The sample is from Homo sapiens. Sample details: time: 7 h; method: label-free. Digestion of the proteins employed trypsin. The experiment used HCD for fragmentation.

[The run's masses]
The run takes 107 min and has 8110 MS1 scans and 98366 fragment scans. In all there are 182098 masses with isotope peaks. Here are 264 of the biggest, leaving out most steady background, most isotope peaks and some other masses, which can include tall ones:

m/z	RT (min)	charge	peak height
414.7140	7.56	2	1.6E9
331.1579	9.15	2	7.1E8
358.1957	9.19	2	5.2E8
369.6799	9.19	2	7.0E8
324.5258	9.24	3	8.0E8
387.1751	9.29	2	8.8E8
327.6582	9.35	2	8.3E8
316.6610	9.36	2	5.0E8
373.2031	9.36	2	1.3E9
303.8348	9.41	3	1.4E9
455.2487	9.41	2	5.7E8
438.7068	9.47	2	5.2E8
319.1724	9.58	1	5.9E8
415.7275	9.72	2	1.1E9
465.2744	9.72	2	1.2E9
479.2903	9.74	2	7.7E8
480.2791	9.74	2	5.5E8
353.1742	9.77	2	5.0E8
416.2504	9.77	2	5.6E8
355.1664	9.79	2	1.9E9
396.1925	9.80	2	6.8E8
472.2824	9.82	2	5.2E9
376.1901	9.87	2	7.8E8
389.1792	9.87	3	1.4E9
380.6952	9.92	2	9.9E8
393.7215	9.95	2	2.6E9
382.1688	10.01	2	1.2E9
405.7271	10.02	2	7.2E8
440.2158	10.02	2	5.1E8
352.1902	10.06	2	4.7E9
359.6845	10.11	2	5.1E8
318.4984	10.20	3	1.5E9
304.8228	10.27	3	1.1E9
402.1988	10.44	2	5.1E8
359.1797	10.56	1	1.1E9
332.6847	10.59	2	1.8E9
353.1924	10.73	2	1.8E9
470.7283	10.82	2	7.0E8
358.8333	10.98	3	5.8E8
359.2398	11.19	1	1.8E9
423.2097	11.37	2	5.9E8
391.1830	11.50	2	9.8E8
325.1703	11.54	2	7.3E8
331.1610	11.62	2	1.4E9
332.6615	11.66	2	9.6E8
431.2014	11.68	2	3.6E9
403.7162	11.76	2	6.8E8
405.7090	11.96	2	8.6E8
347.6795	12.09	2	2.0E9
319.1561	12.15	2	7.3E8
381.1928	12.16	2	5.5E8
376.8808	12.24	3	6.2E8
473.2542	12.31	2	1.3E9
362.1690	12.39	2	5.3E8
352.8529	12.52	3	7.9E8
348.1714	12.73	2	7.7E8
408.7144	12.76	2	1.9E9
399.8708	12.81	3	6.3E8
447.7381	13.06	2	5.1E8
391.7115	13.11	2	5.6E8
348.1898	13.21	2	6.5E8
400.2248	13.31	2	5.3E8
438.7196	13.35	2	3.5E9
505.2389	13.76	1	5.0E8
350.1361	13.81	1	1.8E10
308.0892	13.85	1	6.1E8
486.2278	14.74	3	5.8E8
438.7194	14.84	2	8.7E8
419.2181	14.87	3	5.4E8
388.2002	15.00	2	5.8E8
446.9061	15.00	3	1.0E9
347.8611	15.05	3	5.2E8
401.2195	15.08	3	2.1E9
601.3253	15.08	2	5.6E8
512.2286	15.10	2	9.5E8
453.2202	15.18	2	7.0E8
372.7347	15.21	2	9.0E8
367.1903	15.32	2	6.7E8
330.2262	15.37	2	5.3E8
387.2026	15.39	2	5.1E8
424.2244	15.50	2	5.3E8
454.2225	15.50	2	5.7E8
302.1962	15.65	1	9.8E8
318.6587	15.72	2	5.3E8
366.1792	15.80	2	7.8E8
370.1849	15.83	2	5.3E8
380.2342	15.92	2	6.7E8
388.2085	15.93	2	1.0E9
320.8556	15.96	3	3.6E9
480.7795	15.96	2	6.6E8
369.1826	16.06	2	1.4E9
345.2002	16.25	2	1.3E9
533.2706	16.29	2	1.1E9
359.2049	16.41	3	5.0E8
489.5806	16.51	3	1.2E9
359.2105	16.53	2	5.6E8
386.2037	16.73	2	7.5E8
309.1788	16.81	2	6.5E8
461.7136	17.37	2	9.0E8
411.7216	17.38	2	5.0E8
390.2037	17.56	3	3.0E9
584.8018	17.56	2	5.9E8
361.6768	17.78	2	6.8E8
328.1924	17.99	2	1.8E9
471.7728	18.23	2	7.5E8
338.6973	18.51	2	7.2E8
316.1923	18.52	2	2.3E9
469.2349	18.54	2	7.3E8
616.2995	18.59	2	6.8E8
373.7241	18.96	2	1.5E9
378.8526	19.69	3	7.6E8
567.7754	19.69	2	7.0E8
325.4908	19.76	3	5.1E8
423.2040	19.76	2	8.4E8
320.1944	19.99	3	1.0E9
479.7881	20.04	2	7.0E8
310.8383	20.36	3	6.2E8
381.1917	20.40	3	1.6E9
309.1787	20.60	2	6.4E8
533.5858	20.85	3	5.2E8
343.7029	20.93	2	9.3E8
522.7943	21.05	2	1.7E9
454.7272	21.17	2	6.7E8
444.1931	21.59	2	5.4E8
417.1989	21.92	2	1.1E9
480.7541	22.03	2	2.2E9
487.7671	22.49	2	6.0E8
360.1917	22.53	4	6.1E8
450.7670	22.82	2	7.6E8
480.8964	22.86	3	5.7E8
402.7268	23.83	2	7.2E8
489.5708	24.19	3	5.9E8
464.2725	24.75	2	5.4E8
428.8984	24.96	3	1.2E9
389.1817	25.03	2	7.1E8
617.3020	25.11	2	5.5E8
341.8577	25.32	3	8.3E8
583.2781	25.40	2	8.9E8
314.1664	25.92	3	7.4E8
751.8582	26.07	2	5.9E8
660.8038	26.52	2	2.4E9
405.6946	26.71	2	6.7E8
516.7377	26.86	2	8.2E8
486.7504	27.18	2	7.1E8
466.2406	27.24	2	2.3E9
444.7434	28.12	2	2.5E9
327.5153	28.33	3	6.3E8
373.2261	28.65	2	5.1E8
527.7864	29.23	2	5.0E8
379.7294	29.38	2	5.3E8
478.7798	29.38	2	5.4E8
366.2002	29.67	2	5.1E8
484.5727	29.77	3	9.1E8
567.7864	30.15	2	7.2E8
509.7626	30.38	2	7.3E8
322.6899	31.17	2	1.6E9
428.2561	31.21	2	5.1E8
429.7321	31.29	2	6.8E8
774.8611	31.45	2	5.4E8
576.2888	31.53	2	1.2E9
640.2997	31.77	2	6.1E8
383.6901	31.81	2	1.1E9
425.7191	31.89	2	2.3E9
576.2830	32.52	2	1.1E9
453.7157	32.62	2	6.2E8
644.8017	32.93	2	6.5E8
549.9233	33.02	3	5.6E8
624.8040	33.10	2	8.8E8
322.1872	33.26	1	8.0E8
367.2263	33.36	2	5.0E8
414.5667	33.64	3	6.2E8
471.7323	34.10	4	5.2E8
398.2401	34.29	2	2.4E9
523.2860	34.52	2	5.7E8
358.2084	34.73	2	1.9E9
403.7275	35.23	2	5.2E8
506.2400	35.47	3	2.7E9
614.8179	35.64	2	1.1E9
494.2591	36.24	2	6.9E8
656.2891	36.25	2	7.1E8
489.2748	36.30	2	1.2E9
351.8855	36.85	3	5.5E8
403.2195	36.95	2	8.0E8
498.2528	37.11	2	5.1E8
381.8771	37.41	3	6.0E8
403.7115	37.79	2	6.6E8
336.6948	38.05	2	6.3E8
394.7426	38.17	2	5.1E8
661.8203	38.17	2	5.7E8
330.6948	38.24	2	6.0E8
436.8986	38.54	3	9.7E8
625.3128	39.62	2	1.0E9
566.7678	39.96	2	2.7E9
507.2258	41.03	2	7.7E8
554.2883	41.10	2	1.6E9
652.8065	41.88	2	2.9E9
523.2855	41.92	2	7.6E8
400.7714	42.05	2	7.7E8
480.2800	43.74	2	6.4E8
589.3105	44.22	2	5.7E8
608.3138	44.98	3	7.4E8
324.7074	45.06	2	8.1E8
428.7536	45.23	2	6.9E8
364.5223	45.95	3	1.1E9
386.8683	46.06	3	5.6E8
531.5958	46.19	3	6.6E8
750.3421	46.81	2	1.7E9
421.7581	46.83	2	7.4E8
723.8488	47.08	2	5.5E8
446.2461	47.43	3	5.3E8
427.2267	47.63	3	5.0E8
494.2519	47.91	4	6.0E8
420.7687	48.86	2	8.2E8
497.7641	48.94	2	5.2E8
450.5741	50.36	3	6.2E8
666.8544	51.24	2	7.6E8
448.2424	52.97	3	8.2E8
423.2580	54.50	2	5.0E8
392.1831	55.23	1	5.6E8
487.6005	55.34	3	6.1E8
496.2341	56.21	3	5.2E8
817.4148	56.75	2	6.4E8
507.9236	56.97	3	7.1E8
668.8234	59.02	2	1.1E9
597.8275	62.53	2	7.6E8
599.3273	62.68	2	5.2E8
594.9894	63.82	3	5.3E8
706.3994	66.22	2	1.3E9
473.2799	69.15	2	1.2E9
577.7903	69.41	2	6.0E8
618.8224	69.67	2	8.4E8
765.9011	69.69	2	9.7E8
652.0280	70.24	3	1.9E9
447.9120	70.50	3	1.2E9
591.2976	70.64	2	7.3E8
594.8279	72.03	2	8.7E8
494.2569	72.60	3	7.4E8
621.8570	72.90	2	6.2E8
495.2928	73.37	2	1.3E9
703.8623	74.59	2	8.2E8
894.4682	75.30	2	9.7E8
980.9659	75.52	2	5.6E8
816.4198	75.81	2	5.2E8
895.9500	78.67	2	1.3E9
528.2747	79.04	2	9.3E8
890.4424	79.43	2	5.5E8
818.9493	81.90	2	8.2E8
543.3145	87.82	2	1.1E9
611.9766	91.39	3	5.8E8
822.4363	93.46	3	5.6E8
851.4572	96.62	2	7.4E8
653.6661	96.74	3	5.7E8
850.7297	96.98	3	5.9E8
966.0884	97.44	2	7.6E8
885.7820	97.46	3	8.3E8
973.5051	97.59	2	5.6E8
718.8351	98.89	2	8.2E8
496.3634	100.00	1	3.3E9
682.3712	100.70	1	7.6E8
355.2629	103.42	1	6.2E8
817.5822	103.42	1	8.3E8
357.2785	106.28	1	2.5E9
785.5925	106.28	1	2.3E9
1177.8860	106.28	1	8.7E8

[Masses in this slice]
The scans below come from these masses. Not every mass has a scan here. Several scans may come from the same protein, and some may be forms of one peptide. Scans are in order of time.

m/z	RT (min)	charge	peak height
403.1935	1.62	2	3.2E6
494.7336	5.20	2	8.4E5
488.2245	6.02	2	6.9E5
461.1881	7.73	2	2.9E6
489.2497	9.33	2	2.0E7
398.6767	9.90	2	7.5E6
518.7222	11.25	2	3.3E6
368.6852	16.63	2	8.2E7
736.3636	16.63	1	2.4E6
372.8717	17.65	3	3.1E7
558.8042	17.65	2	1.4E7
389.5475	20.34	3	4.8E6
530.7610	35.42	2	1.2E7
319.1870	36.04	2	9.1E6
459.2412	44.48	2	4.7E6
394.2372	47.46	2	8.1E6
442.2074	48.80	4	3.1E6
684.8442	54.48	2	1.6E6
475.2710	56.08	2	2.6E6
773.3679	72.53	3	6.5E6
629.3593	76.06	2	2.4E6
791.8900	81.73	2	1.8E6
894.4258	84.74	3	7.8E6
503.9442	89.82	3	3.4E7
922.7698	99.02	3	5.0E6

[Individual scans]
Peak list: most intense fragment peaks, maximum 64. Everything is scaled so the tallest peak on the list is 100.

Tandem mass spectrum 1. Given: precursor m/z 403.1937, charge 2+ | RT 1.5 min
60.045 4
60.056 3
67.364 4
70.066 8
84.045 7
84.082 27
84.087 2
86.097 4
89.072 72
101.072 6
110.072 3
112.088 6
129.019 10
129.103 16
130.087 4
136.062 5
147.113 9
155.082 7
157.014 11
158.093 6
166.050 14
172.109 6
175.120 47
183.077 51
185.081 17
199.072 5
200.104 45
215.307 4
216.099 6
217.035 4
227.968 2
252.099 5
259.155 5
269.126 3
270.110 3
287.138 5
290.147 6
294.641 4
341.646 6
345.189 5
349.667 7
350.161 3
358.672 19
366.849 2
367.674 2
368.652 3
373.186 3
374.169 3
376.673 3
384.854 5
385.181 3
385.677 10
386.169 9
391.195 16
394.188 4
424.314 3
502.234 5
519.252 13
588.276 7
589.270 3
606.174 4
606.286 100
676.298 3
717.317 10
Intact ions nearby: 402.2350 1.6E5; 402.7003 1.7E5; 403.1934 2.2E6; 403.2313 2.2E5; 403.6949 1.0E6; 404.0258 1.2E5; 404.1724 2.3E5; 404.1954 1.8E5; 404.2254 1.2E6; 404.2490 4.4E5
Peak labels: y1 at 175.120, y2 at 290.147, y3 at 391.195, y4 at 519.252, y5 at 606.286, y6(2+) at 367.674, b2 at 200.104, b3 at 287.138, y1-NH3 at 158.093, y3-H2O at 373.186, y3-NH3 at 374.169, y5-H2O at 588.276, y5-H2O(2+) at 294.641, y6-NH3 at 717.317, y6-H2O(2+) at 358.672, b2-NH3 at 183.077, b3-H2O at 269.126, b3-NH3 at 270.110, a2 at 172.109, parent-H2O(2+) at 394.188, int. QS at 216.099, imm S at 60.045, imm Q-NH3 at 84.045, imm Q at 101.072, imm R-NH3 at 112.088
Best candidate: AQSQTDR (prob. 99%)

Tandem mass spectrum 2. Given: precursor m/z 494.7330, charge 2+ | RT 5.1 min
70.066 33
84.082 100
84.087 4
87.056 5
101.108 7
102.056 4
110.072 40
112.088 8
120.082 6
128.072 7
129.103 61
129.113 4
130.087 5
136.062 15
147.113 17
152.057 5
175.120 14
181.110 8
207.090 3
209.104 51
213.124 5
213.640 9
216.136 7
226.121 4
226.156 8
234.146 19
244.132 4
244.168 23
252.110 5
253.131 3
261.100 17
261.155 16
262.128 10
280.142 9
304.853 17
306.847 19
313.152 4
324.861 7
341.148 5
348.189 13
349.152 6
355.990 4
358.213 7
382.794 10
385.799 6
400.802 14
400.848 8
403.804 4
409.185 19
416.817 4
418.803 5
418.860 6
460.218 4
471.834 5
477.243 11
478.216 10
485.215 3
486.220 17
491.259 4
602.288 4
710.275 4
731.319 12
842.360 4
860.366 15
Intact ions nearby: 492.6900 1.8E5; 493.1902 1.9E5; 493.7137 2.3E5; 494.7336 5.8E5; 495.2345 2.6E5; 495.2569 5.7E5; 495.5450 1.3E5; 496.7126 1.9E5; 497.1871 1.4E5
Peak labels: y1 at 147.113, y2 at 244.168, y3 at 358.213, y5 at 602.288, y6 at 731.319, y7 at 860.366, b7 at 842.360, y1-H2O at 129.103, y1-NH3 at 130.087, y2-H2O at 226.156, a1 at 101.108, parent-NH3(2+) at 486.220, imm P at 70.066, imm K-NH3 at 84.082, imm N at 87.056, imm E at 102.056
Best candidate: KEEEDNPK (prob. 99%)

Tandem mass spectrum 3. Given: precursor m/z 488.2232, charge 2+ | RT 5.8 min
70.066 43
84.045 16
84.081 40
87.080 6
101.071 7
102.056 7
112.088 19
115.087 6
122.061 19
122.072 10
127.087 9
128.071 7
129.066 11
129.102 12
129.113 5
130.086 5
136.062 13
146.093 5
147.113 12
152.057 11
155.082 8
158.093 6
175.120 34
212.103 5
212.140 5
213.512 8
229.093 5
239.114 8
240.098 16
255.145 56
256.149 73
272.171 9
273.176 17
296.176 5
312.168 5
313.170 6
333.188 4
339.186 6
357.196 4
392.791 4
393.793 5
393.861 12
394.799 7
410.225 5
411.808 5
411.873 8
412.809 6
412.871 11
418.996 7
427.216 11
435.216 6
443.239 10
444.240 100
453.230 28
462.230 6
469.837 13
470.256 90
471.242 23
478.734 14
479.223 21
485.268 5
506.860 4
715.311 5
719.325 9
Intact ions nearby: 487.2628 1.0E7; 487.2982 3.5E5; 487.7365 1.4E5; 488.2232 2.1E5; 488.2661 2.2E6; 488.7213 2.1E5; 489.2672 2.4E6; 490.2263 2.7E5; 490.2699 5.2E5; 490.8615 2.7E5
Peak labels: y1 at 147.113, y6 at 719.325, y1-H2O at 129.102, y1-NH3 at 130.086, b2-H2O at 239.114, b2-NH3 at 240.098, a1 at 101.071, parent-H2O(2+) at 479.223, imm E-H2O at 84.045, imm K-NH3 at 84.081, imm E at 102.056
Best candidate: QQAEENEK (prob. 90%)

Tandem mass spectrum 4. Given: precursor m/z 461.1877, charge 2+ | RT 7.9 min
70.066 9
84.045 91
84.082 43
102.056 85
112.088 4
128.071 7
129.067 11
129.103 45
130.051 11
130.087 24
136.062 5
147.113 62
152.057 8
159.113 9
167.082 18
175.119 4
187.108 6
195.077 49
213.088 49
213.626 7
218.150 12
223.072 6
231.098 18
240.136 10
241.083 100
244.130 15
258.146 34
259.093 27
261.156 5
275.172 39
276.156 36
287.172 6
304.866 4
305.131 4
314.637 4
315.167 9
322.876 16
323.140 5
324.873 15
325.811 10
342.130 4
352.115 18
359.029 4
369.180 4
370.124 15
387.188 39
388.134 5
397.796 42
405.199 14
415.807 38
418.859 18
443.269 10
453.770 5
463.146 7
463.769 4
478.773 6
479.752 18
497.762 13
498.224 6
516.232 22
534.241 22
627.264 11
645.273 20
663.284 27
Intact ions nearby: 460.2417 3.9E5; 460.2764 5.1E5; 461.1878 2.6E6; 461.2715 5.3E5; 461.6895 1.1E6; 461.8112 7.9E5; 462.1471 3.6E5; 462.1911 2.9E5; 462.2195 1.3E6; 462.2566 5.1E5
Peak labels: y1 at 147.113, y2 at 276.156, y3 at 405.199, y4 at 534.241, y5 at 663.284, b2 at 259.093, b3 at 388.134, y1-H2O at 129.103, y1-NH3 at 130.087, y2-H2O at 258.146, y3-H2O at 387.188, y4-H2O at 516.232, y5-H2O at 645.273, y5-H2O(2+) at 323.140, b2-H2O at 241.083, b3-H2O at 370.124, a1 at 102.056, a2 at 231.098, imm E-H2O at 84.045, imm K-NH3 at 84.082
Best candidate: EEEEEEK (prob. 99%)

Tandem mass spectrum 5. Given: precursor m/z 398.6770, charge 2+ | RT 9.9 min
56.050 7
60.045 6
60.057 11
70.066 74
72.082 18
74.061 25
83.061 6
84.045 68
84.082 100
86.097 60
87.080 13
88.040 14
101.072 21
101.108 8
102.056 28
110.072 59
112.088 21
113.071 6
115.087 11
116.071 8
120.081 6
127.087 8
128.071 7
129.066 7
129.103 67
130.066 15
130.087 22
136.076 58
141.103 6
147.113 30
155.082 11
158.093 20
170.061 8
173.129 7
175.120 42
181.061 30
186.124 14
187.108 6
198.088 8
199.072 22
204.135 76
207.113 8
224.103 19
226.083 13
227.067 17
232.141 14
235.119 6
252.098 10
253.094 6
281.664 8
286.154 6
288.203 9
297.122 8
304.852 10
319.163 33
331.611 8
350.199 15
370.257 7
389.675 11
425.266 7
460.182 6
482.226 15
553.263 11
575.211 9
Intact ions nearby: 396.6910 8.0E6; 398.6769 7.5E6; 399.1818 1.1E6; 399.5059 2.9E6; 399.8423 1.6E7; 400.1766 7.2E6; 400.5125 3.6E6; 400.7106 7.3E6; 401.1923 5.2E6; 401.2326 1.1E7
Peak labels: y1 at 147.113, y2 at 204.135, y3 at 319.163, y4 at 482.226, y5 at 553.263, y1-H2O at 129.103, y1-NH3 at 130.087, y2-H2O at 186.124, y2-NH3 at 187.108, b2-H2O at 226.083, b2-NH3 at 227.067, b3-H2O at 297.122, b4-H2O at 460.182, b5-H2O at 575.211, a1 at 101.072, parent-H2O(2+) at 389.675, imm Q-NH3 at 84.045, imm K-NH3 at 84.082, imm D at 88.040, imm K at 101.108, imm Y at 136.076
Best candidate: QDAYDGK (prob. 99%)

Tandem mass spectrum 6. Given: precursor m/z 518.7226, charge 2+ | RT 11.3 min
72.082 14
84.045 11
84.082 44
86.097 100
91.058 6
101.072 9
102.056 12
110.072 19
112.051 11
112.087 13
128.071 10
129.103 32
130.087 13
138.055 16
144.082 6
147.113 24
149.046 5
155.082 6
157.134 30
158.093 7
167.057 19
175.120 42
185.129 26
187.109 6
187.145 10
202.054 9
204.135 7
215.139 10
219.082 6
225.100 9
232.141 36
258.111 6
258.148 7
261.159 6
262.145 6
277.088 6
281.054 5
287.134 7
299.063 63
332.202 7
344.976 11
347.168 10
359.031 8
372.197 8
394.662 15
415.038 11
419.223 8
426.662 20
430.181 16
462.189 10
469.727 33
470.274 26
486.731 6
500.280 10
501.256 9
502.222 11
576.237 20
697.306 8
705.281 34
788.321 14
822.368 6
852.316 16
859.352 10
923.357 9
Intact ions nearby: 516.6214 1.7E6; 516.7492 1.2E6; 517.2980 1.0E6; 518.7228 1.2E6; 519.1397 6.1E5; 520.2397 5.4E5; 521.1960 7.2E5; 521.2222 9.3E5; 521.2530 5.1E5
Peak labels: y1 at 175.120, y2 at 232.141, y3 at 347.168, y5 at 576.237, y6 at 705.281, y7 at 852.316, y7(2+) at 426.662, y8 at 923.357, b2 at 185.129, y1-NH3 at 158.093, y7-CH4SO at 788.321, y7-CH4SO(2+) at 394.662, y8-CH4SO at 859.352, a2 at 157.134, imm E-H2O at 84.045, imm L/I at 86.097, imm E at 102.056, imm R-NH3 at 112.087
Best candidate: IAM[+15.9949]ENDDGR (prob. 99%)

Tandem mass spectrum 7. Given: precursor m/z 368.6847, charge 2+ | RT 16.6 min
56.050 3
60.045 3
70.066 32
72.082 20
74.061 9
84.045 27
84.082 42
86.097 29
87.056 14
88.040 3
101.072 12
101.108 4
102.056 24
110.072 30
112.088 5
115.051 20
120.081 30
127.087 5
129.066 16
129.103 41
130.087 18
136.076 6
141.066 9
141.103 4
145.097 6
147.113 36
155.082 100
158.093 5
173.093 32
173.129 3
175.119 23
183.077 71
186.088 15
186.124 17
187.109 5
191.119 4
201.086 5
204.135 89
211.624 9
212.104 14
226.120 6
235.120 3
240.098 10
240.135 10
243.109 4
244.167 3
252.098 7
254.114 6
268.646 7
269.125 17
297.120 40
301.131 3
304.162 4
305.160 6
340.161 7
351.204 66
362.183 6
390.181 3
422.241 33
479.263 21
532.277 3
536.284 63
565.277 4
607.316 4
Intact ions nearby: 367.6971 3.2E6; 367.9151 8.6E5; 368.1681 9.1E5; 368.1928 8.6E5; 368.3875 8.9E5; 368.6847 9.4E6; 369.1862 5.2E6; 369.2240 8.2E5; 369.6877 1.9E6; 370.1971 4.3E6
Peak labels: y1 at 147.113, y2 at 204.135, y3 at 351.204, y4 at 422.241, y4(2+) at 211.624, y5 at 479.263, y5(2+) at 240.135, y6 at 536.284, y6(2+) at 268.646, y7 at 607.316, y7(2+) at 304.162, b2 at 201.086, y1-H2O at 129.103, y1-NH3 at 130.087, y2-H2O at 186.124, y2-NH3 at 187.109, b2-H2O at 183.077, b3-H2O at 240.098, b4-H2O at 297.120, a1 at 102.056, a2 at 173.093, int. GG-CO at 87.056, int. AG-CO at 101.072, int. GG at 115.051, int. AG at 129.066, int. AGG at 186.088, imm E-H2O at 84.045, imm K-NH3 at 84.082, imm K at 101.108, imm F at 120.081
Best candidate: EAGGAFGK (prob. 99%)

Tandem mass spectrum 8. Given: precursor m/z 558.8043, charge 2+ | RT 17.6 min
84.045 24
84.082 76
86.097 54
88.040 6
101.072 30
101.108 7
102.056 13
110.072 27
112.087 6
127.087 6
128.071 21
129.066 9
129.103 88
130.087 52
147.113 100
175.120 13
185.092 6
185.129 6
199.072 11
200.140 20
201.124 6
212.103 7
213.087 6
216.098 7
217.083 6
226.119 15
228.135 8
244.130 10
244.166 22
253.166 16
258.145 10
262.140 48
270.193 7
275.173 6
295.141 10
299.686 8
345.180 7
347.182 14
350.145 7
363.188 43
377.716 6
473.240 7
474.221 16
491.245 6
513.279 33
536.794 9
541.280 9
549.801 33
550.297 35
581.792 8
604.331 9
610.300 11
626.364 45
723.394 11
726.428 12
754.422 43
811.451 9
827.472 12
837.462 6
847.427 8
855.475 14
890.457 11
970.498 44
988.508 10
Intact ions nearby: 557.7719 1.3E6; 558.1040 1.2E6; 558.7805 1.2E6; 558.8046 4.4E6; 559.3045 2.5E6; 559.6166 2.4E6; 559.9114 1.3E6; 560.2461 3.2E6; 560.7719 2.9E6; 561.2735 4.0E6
Peak labels: y1 at 147.113, y2 at 262.140, y3 at 363.188, y4 at 491.245, y5 at 604.331, b2 at 270.193, b4 at 513.279, b5 at 626.364, b6 at 754.422, b6(2+) at 377.716, b7 at 855.475, b8 at 970.498, y1-H2O at 129.103, y1-NH3 at 130.087, y2-H2O at 244.130, y3-H2O at 345.180, y4-H2O at 473.240, y4-NH3 at 474.221, b2-NH3 at 253.166, b7-H2O at 837.462, a6 at 726.428, a7 at 827.472, parent-H2O(2+) at 549.801, parent-NH3(2+) at 550.297, int. TD-H2O at 199.072, int. TD at 217.083, imm E-H2O at 84.045, imm K-NH3 at 84.082, imm L/I at 86.097, imm D at 88.040, imm Q at 101.072, imm K at 101.108, imm E at 102.056, imm R-NH3 at 112.087
Best candidate: LRNELQTDK (prob. 99%)

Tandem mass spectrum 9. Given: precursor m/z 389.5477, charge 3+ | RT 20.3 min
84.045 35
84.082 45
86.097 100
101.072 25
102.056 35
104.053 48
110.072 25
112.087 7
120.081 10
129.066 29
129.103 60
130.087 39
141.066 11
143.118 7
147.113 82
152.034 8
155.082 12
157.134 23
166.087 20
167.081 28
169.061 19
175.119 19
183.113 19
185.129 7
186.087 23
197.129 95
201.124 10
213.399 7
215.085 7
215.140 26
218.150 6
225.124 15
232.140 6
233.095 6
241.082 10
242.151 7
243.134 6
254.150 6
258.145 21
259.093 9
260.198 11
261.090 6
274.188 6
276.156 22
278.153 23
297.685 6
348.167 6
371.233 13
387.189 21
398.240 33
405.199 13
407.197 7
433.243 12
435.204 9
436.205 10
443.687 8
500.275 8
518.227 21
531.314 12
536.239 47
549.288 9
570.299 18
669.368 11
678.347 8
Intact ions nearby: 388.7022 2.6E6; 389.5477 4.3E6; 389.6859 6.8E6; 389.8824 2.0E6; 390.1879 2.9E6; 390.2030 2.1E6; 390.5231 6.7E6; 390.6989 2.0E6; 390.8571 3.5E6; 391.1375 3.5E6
Peak labels: y1 at 147.113, y2 at 218.150, y5 at 433.243, y6 at 570.299, y7 at 669.368, b2 at 186.087, y1-H2O at 129.103, y1-NH3 at 130.087, y2-NH3 at 201.124, b2-NH3 at 169.061, imm Q-NH3 at 84.045, imm K-NH3 at 84.082, imm L/I at 86.097, imm Q at 101.072, imm H at 110.072
Best candidate: GQALQVHAGSAK (prob. 99%)

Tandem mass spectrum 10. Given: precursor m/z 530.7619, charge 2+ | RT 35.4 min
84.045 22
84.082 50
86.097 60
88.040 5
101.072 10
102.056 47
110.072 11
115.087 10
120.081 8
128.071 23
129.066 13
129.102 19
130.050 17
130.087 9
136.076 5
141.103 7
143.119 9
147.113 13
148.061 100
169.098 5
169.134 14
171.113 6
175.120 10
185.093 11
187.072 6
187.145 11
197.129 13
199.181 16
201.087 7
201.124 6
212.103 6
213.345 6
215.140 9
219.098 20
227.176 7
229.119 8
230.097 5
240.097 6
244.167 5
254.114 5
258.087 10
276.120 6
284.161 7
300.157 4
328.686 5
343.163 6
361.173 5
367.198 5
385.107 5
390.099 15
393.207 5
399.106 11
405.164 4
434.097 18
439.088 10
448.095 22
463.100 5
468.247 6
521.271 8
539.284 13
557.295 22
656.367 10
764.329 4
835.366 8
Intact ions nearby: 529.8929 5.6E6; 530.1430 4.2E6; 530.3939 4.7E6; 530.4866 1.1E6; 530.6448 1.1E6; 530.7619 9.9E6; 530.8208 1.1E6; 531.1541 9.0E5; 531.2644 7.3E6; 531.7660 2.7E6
Peak labels: y1 at 148.061, y2 at 219.098, y3 at 276.120, y4 at 405.164, b2 at 197.129, b3 at 284.161, b6 at 557.295, b7 at 656.367, y1-H2O at 130.050, y2-H2O at 201.087, b4-H2O at 367.198, b5-H2O at 468.247, b6-H2O at 539.284, a2 at 169.134, int. AVE at 300.157, int. STTA at 361.173, imm E-H2O at 84.045, imm E at 102.056
Best candidate: PVSTTAVEGAE (prob. 99%)

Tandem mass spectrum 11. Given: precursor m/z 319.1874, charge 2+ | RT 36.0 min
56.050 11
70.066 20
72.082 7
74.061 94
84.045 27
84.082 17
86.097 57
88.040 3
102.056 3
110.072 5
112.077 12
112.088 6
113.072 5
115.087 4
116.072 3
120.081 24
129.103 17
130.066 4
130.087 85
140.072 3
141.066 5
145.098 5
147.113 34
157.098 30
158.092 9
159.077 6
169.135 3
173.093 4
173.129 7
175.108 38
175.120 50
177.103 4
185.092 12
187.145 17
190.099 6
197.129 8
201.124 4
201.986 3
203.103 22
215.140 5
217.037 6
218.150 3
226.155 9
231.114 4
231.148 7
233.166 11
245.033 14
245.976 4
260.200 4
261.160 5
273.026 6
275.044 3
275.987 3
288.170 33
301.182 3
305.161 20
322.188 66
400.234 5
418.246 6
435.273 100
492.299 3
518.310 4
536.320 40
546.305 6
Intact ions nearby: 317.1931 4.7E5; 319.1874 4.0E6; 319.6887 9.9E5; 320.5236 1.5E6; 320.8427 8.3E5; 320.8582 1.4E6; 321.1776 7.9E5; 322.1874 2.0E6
Peak labels: no assignments
Best candidate: no confident match

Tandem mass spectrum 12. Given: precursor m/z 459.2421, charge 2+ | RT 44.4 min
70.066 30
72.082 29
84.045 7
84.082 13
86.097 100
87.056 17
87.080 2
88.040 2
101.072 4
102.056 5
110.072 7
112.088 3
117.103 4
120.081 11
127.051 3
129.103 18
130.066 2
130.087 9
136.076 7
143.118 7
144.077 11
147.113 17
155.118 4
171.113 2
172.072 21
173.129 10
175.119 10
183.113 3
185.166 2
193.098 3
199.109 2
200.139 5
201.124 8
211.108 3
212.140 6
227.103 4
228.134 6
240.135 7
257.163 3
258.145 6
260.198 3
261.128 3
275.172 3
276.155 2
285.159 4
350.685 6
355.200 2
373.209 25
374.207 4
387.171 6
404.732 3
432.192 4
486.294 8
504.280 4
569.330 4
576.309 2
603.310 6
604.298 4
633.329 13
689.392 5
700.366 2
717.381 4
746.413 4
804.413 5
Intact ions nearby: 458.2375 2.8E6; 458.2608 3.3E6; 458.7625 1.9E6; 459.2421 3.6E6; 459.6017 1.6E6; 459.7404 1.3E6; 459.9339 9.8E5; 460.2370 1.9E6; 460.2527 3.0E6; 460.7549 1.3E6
Peak labels: y1 at 147.113, y2 at 276.155, y3 at 373.209, y4 at 486.294, y5 at 633.329, y6 at 746.413, b2 at 172.072, b3 at 285.159, b4 at 432.192, y1-H2O at 129.103, y1-NH3 at 130.087, y2-H2O at 258.145, y3-H2O at 355.200, y5-CH4SO at 569.330, a1 at 87.056, a2 at 144.077, a3 at 257.163, int. GI-CO at 143.118, int. GI at 171.113, int. PE-CO at 199.109, int. PE at 227.103, int. IM[+15.9949] at 261.128, imm P at 70.066, imm E-H2O at 84.045, imm K-NH3 at 84.082, imm L/I at 86.097, imm E at 102.056
Best candidate: [+57.0215]-GGIM[+15.9949]LPEK (prob. 70%)

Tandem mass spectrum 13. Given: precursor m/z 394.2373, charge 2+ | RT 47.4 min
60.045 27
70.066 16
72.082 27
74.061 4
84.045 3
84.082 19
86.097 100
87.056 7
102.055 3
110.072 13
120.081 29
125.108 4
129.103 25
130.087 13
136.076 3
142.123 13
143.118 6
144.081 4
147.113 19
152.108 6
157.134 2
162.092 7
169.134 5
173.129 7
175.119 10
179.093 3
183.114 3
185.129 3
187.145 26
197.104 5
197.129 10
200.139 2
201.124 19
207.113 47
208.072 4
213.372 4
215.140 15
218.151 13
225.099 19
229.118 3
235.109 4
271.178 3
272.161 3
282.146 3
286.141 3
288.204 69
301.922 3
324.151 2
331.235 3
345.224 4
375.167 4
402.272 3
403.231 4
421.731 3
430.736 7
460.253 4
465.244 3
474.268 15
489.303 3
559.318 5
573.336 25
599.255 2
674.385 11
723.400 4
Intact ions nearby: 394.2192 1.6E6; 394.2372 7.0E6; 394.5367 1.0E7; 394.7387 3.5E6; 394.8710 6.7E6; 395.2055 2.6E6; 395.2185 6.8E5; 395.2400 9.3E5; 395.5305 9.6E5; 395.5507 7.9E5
Peak labels: y1 at 175.119, y2 at 288.204, y3 at 403.231, y4 at 474.268, y5 at 573.336, y6 at 674.385, b2 at 215.140, y2-NH3 at 271.178, b2-H2O at 197.129, a2 at 187.145, int. TV-CO at 173.129, int. TV-H2O at 183.114, int. TV at 201.124, int. DI at 229.118, int. TVA at 272.161, int. VAD at 286.141, imm V at 72.082, imm T at 74.061, imm L/I at 86.097
Best candidate: LTVADIR (prob. 95%)
Apparently also in the isolation window: SFSHSFSALAK, charge 3, m/z 394.54; its peaks: y1 at 147.113, y2 at 218.151, b2 at 235.109, y3 at 331.235, y4 at 402.272, y5 at 489.303, y7 at 723.400

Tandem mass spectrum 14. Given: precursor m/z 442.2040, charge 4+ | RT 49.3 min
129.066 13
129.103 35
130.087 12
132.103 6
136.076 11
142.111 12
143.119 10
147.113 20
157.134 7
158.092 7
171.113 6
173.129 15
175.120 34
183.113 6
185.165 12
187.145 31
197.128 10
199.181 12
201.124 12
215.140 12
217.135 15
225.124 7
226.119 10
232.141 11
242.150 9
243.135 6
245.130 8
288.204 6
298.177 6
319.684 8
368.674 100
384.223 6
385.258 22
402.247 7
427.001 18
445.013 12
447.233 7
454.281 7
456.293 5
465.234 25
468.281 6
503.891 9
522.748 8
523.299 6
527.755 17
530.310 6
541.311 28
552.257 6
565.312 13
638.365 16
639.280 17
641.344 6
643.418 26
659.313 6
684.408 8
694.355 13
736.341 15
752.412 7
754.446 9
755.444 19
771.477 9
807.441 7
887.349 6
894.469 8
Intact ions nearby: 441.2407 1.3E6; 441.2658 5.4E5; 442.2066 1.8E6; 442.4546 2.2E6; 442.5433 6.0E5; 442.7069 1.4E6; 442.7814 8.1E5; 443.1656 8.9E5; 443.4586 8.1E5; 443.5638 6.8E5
Peak labels: no assignments
Best candidate: no confident match

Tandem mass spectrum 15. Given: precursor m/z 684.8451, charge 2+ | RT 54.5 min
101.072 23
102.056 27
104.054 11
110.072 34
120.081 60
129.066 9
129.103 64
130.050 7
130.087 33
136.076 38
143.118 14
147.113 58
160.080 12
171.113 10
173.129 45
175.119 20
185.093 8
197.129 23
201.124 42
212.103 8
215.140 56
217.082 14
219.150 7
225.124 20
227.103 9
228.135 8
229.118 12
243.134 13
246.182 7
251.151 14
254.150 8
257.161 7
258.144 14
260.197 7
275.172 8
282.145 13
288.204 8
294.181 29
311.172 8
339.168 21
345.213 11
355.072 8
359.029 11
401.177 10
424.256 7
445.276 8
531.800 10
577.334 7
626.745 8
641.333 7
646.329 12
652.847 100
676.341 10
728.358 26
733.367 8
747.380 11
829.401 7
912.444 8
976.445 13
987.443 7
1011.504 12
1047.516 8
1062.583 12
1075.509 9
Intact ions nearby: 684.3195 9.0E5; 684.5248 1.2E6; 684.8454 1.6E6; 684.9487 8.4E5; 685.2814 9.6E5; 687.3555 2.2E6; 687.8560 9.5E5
Peak labels: y1 at 147.113, y2 at 294.181, y5 at 641.333, b3 at 401.177, b6 at 728.358, b7 at 829.401, b8 at 976.445, b9 at 1075.509, y1-H2O at 129.103, y1-NH3 at 130.087, y5-CH4SO at 577.334, b8-CH4SO at 912.444, b9-CH4SO at 1011.504, a9 at 1047.516, parent-CH4SO(2+) at 652.847, imm E at 102.056, imm M at 104.054, imm F at 120.081
Best candidate: REDIVDTM[+15.9949]VFK (prob. 99%)

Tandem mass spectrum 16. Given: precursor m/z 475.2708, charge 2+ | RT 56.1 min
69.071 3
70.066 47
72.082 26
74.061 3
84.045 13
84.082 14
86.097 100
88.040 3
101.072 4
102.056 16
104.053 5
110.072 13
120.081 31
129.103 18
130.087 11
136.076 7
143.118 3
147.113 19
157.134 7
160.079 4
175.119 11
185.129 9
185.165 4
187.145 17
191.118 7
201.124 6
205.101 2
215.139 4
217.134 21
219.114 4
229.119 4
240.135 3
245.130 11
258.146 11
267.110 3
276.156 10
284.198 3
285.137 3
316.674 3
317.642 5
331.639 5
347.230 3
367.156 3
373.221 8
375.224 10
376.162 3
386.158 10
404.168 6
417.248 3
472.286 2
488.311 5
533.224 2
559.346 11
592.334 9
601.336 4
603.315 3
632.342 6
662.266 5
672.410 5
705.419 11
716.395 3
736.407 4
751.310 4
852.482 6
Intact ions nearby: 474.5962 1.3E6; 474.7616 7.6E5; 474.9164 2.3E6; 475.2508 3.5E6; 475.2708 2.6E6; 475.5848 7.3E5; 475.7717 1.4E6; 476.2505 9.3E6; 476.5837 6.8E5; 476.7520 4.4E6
Peak labels: y1 at 147.113, y3 at 347.230, y6 at 592.334, y7 at 705.419, y8 at 852.482, b2 at 245.130, b6 at 603.315, y1-H2O at 129.103, y1-NH3 at 130.087, y4-NH3(2+) at 201.124, a2 at 217.134, imm P at 70.066, imm K-NH3 at 84.082, imm L/I at 86.097, imm F at 120.081
Best candidate: PFLSSASLK (prob. 98%)

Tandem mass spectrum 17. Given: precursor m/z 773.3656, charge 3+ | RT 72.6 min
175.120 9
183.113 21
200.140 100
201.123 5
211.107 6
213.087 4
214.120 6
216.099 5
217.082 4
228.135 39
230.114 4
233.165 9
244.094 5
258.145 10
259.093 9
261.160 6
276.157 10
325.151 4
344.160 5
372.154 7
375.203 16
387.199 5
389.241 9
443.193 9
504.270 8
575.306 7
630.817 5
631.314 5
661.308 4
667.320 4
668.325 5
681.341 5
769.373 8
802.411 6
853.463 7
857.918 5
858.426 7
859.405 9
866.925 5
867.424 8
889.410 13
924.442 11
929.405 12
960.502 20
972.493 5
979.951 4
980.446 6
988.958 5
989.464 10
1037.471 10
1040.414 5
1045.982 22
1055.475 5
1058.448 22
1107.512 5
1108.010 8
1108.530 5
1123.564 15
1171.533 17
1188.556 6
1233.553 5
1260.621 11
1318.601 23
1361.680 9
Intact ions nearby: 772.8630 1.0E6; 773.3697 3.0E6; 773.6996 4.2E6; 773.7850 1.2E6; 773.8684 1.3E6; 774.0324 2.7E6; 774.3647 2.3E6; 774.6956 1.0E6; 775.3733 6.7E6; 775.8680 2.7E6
Peak labels: y2 at 276.157, y3 at 389.241, y4 at 504.270, y5 at 575.306, y9 at 960.502, y10 at 1123.564, y11 at 1260.621, y11(2+) at 630.817, y12 at 1361.680, y12(2+) at 681.341, y14(2+) at 802.411, y15(2+) at 866.925, y16(2+) at 924.442, y17(2+) at 988.958, y18(2+) at 1045.982, b2 at 228.135, y2-H2O at 258.145, y15-H2O(2+) at 857.918, y17-H2O(2+) at 979.951, y17-NH3(2+) at 980.446, y18-NH3(2+) at 1037.471, b2-NH3 at 211.107, b3-NH3 at 325.151, a2 at 200.140, int. SL-H2O at 183.113, int. SL at 201.123, int. QS at 216.099, int. NE at 244.094, int. EE at 259.093, y11(2+) iso1 at 631.314, y15-H2O(2+) iso1 at 858.426, y15(2+) iso1 at 867.424, y17(2+) iso1 at 989.464
Best candidate: NLNEDEELTHYGQSLADIEK (prob. 99%)

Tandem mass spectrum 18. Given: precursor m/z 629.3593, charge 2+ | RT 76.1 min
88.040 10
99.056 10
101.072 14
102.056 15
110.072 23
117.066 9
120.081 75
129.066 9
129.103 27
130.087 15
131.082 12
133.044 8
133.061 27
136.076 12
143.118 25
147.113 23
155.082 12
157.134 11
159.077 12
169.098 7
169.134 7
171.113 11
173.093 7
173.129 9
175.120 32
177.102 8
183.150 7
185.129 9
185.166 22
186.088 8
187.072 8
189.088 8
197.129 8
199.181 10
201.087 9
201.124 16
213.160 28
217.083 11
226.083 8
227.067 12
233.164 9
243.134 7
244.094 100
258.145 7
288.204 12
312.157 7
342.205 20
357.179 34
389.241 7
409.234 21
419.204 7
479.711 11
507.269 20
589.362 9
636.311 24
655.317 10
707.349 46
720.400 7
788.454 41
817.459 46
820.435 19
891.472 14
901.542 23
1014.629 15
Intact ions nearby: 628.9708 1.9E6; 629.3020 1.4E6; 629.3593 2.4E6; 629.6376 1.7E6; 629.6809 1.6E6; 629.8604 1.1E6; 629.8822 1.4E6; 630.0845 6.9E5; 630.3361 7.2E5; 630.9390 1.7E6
Peak labels: y1 at 147.113, y3 at 389.241, y5 at 589.362, y7 at 788.454, y8 at 901.542, y9 at 1014.629, b2 at 244.094, b3 at 357.179, y1-H2O at 129.103, y1-NH3 at 130.087, y2-H2O at 258.145, b2-H2O at 226.083, b2-NH3 at 227.067, a1 at 88.040, imm Q at 101.072, imm E at 102.056
Best candidate: DQLIAQSLLEK (prob. 99%)

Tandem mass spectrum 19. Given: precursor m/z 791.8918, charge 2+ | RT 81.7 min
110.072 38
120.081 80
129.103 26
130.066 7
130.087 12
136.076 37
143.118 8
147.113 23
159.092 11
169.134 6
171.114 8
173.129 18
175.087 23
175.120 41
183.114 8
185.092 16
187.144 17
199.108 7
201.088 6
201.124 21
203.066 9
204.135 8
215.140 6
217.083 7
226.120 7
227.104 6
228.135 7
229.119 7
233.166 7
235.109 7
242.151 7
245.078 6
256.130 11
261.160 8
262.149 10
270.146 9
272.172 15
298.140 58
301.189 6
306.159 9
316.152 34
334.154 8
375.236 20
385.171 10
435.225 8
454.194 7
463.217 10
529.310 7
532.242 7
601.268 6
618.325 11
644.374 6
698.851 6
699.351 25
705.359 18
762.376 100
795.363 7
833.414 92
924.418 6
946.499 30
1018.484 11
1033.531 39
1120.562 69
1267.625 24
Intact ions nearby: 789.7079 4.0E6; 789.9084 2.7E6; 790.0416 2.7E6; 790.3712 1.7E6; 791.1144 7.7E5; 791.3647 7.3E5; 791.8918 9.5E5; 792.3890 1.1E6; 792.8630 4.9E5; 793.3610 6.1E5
Peak labels: y1 at 175.120, y2 at 262.149, y3 at 375.236, y5 at 618.325, y6 at 705.359, y7 at 762.376, y8 at 833.414, y9 at 946.499, y10 at 1033.531, y11 at 1120.562, y12 at 1267.625, b2 at 203.066, b3 at 316.152, b4 at 463.217, b3-H2O at 298.140, b5-H2O at 532.242, a4 at 435.225, int. SL-CO at 173.129, int. SL-H2O at 183.114, int. SL at 201.124, int. DL at 229.119, int. LF-CO at 233.166, int. FS at 235.109, int. LAG at 242.151, int. LF at 261.160, imm F at 120.081
Best candidate: DSLFSSLAGSQDLSR (prob. 99%)

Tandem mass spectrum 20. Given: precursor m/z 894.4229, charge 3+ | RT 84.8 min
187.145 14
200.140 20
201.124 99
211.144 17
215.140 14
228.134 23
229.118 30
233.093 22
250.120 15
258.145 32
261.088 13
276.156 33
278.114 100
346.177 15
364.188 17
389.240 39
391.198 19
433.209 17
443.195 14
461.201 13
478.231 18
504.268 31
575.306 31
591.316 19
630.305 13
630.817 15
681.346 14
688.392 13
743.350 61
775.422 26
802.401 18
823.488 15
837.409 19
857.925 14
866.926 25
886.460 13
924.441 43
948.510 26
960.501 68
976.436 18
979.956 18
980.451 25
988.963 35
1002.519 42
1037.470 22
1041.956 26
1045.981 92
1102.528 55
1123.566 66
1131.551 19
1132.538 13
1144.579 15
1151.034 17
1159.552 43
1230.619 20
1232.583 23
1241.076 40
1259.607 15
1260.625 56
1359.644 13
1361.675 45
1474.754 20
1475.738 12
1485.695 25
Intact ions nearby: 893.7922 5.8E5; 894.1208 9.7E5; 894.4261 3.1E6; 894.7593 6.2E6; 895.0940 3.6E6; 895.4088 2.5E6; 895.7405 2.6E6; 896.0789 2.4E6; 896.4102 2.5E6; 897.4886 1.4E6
Relative to scan 17, this peptide measures about 363.17 Da heavier. Recurring here: scan 17's y11(2+), y12, y12(2+), y14(2+), y15(2+), y16(2+), y17(2+) and y18(2+). Shifted by that mass: scan 17's b2 to 591.316 (b5 here).
Peak labels: y2 at 276.156, y3 at 389.240, y4 at 504.268, y5 at 575.306, y6 at 688.392, y7 at 775.422, y9 at 960.501, y10 at 1123.566, y11 at 1260.625, y11(2+) at 630.817, y12 at 1361.675, y12(2+) at 681.346, y13 at 1474.754, y14(2+) at 802.401, y15(2+) at 866.926, y16(2+) at 924.441, y17(2+) at 988.963, y18(2+) at 1045.981, y19(2+) at 1102.528, y20(2+) at 1159.552, y21(2+) at 1241.076, b2 at 201.124, b3 at 364.188, b4 at 478.231, b5 at 591.316, y2-H2O at 258.145, y8-NH3 at 886.460, y15-H2O(2+) at 857.925, y17-H2O(2+) at 979.956, y17-NH3(2+) at 980.451, y18-NH3(2+) at 1037.470, y20-NH3(2+) at 1151.034, b3-H2O at 346.177, b4-NH3 at 461.201, int. LT-CO at 187.145, int. NL-CO at 200.140, int. LT at 215.140, int. NL at 228.134, int. DI at 229.118, int. YN-CO at 250.120, int. YN at 278.114, int. IYN at 391.198
Best candidate: SIYNLNEDEELTHYGQSLADIEK (prob. 99%)

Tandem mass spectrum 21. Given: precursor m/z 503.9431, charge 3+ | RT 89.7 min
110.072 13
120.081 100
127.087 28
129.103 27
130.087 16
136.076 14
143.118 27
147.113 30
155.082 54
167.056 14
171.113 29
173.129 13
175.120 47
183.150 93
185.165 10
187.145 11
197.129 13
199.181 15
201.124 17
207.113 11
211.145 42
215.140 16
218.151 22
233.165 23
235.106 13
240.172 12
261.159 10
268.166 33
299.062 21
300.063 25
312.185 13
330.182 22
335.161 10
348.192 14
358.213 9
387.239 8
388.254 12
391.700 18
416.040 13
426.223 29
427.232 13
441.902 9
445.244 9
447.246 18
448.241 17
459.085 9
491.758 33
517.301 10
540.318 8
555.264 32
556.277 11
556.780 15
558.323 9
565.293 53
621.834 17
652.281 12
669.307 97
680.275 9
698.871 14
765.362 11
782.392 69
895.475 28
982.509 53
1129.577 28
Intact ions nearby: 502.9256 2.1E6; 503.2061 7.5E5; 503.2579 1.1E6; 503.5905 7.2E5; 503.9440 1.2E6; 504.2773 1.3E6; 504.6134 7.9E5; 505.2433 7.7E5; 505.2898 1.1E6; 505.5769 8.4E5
Peak labels: y1 at 175.120, y3 at 426.223, y4 at 555.264, y5 at 669.307, y5(2+) at 335.161, y6 at 782.392, y6(2+) at 391.700, y7 at 895.475, y7(2+) at 448.241, y8 at 982.509, y8(2+) at 491.758, y9 at 1129.577, y9(2+) at 565.293, y10(2+) at 621.834, y11(3+) at 447.246, y12(2+) at 698.871, b2 at 171.113, b3 at 268.166, y5-NH3 at 652.281, y6-NH3 at 765.362, y9-NH3(2+) at 556.780, a2 at 143.118, a3 at 240.172, int. GP-CO at 127.087, int. GP at 155.082, int. SL-CO at 173.129, int. PL-CO at 183.150, int. SL at 201.124, int. FS-CO at 207.113, int. PL at 211.145, int. LF-CO at 233.165, int. FS at 235.106, int. LF at 261.159, int. LFS-H2O at 330.182, int. LFS at 348.192, int. PLF at 358.213, int. PLFS at 445.244, imm H at 110.072, imm F at 120.081
Best candidate: LGPLFSLLNENHR (prob. 99%)

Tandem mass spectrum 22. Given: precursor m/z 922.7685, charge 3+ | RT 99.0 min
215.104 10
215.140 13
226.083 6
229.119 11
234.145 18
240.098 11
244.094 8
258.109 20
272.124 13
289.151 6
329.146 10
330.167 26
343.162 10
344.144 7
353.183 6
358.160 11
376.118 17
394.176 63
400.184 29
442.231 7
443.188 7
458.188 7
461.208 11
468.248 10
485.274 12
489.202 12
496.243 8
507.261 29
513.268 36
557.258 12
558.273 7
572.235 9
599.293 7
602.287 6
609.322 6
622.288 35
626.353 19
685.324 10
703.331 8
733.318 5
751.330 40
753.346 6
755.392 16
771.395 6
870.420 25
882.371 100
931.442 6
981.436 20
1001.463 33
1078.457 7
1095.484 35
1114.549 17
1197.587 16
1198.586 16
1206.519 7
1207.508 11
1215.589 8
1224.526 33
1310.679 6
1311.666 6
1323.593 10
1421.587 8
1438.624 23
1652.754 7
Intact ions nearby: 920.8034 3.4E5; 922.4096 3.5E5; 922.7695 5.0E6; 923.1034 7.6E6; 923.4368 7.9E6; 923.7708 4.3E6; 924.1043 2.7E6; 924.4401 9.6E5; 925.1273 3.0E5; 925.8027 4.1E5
Peak labels: y2 at 234.145, y3 at 394.176, y4 at 507.261, y5 at 622.288, y6 at 751.330, y7 at 882.371, y8 at 981.436, y9 at 1095.484, y10 at 1224.526, y11 at 1323.593, y12 at 1438.624, y14 at 1652.754, b3 at 272.124, b4 at 400.184, b5 at 513.268, b6 at 626.353, b7 at 755.392, b8 at 870.420, b9 at 1001.463, b10 at 1114.549, b11 at 1215.589, y6-H2O at 733.318, y9-NH3 at 1078.457, y10-H2O at 1206.519, y10-NH3 at 1207.508, y12-NH3 at 1421.587, b5-NH3 at 496.243, b6-NH3 at 609.322, b11-H2O at 1197.587, b12-H2O at 1310.679, a5 at 485.274, int. DV at 215.104, int. IT at 215.140, int. EN-H2O at 226.083, int. ID at 229.119, int. EQ-H2O at 240.098, int. EN at 244.094, int. EQ at 258.109, int. AEQ at 329.146, int. TID at 330.167, int. VEN at 343.162, int. DVE at 344.144, int. LED at 358.160, int. EDM at 376.118, int. AEQI at 442.231, int. DVEN at 458.188, int. DMIT at 461.208, int. LEDM at 489.202, b11-H2O iso1 at 1198.586
Best candidate: AAEQILEDMITIDVENVMEDIC[+57.0215]SK (prob. 99%)

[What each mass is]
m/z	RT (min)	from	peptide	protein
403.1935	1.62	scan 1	AQSQTDR	HLA-A
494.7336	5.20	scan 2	KEEEDNPK	CPSF1
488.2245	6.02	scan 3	QQAEENEK	RFTN1
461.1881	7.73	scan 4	EEEEEEK	HSP90B1 (or a close relative)
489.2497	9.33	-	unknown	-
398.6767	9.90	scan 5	QDAYDGK	HLA-A
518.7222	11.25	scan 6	IAM[+15.9949]ENDDGR	ATXN2L
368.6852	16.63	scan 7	EAGGAFGK	ATP5IF1
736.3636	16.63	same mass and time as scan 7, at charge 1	EAGGAFGK	ATP5IF1
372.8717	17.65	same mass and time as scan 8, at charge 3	LRNELQTDK	ARMT1
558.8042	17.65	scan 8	LRNELQTDK	ARMT1
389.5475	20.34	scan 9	GQALQVHAGSAK	DECR2
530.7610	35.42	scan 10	PVSTTAVEGAE	PSMD5
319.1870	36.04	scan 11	unknown	-
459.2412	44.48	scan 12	[+57.0215]-GGIM[+15.9949]LPEK (uncertain)	HSPE1, if the peptide is right
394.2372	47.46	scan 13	LTVADIR	G6PD (or a close relative)
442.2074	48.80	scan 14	unknown	-
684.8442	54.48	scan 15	REDIVDTM[+15.9949]VFK	ATXN2L
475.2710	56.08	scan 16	PFLSSASLK	ARHGEF18
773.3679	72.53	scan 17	NLNEDEELTHYGQSLADIEK	NOP14
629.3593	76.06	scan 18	DQLIAQSLLEK	ARHGEF18
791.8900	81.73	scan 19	DSLFSSLAGSQDLSR	ARHGEF18
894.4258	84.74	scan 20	SIYNLNEDEELTHYGQSLADIEK	NOP14
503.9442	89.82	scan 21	LGPLFSLLNENHR	PSMD5
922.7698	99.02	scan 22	AAEQILEDMITIDVENVMEDIC[+57.0215]SK	NUP160

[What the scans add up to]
- Scans 1 and 5: 2 peptides of HLA class I histocompatibility antigen, A alpha chain (HLA-A, P04439). These scans cover residues 93-99 and 139-145 of its 365 residues.
- Scans 6 and 15: 2 peptides of Ataxin-2-like protein (ATXN2L, Q8WWM7). These scans cover residues 176-186 and 313-321 of its 1075 residues.
- Scans 10 and 21: 2 peptides of 26S proteasome non-ATPase regulatory subunit 5 (PSMD5, Q16401). These scans cover residues 46-58 and 494-504 of its 504 residues.
- Scans 16, 18 and 19: 3 peptides of Rho guanine nucleotide exchange factor 18 (ARHGEF18, Q6ZSZ5). These scans cover residues 62-76, 318-326 and 824-834 of its 1361 residues.
- Scans 17 and 20: 2 peptides of Nucleolar protein 14 (NOP14, P78316). These scans cover residues 117-139 of its 857 residues.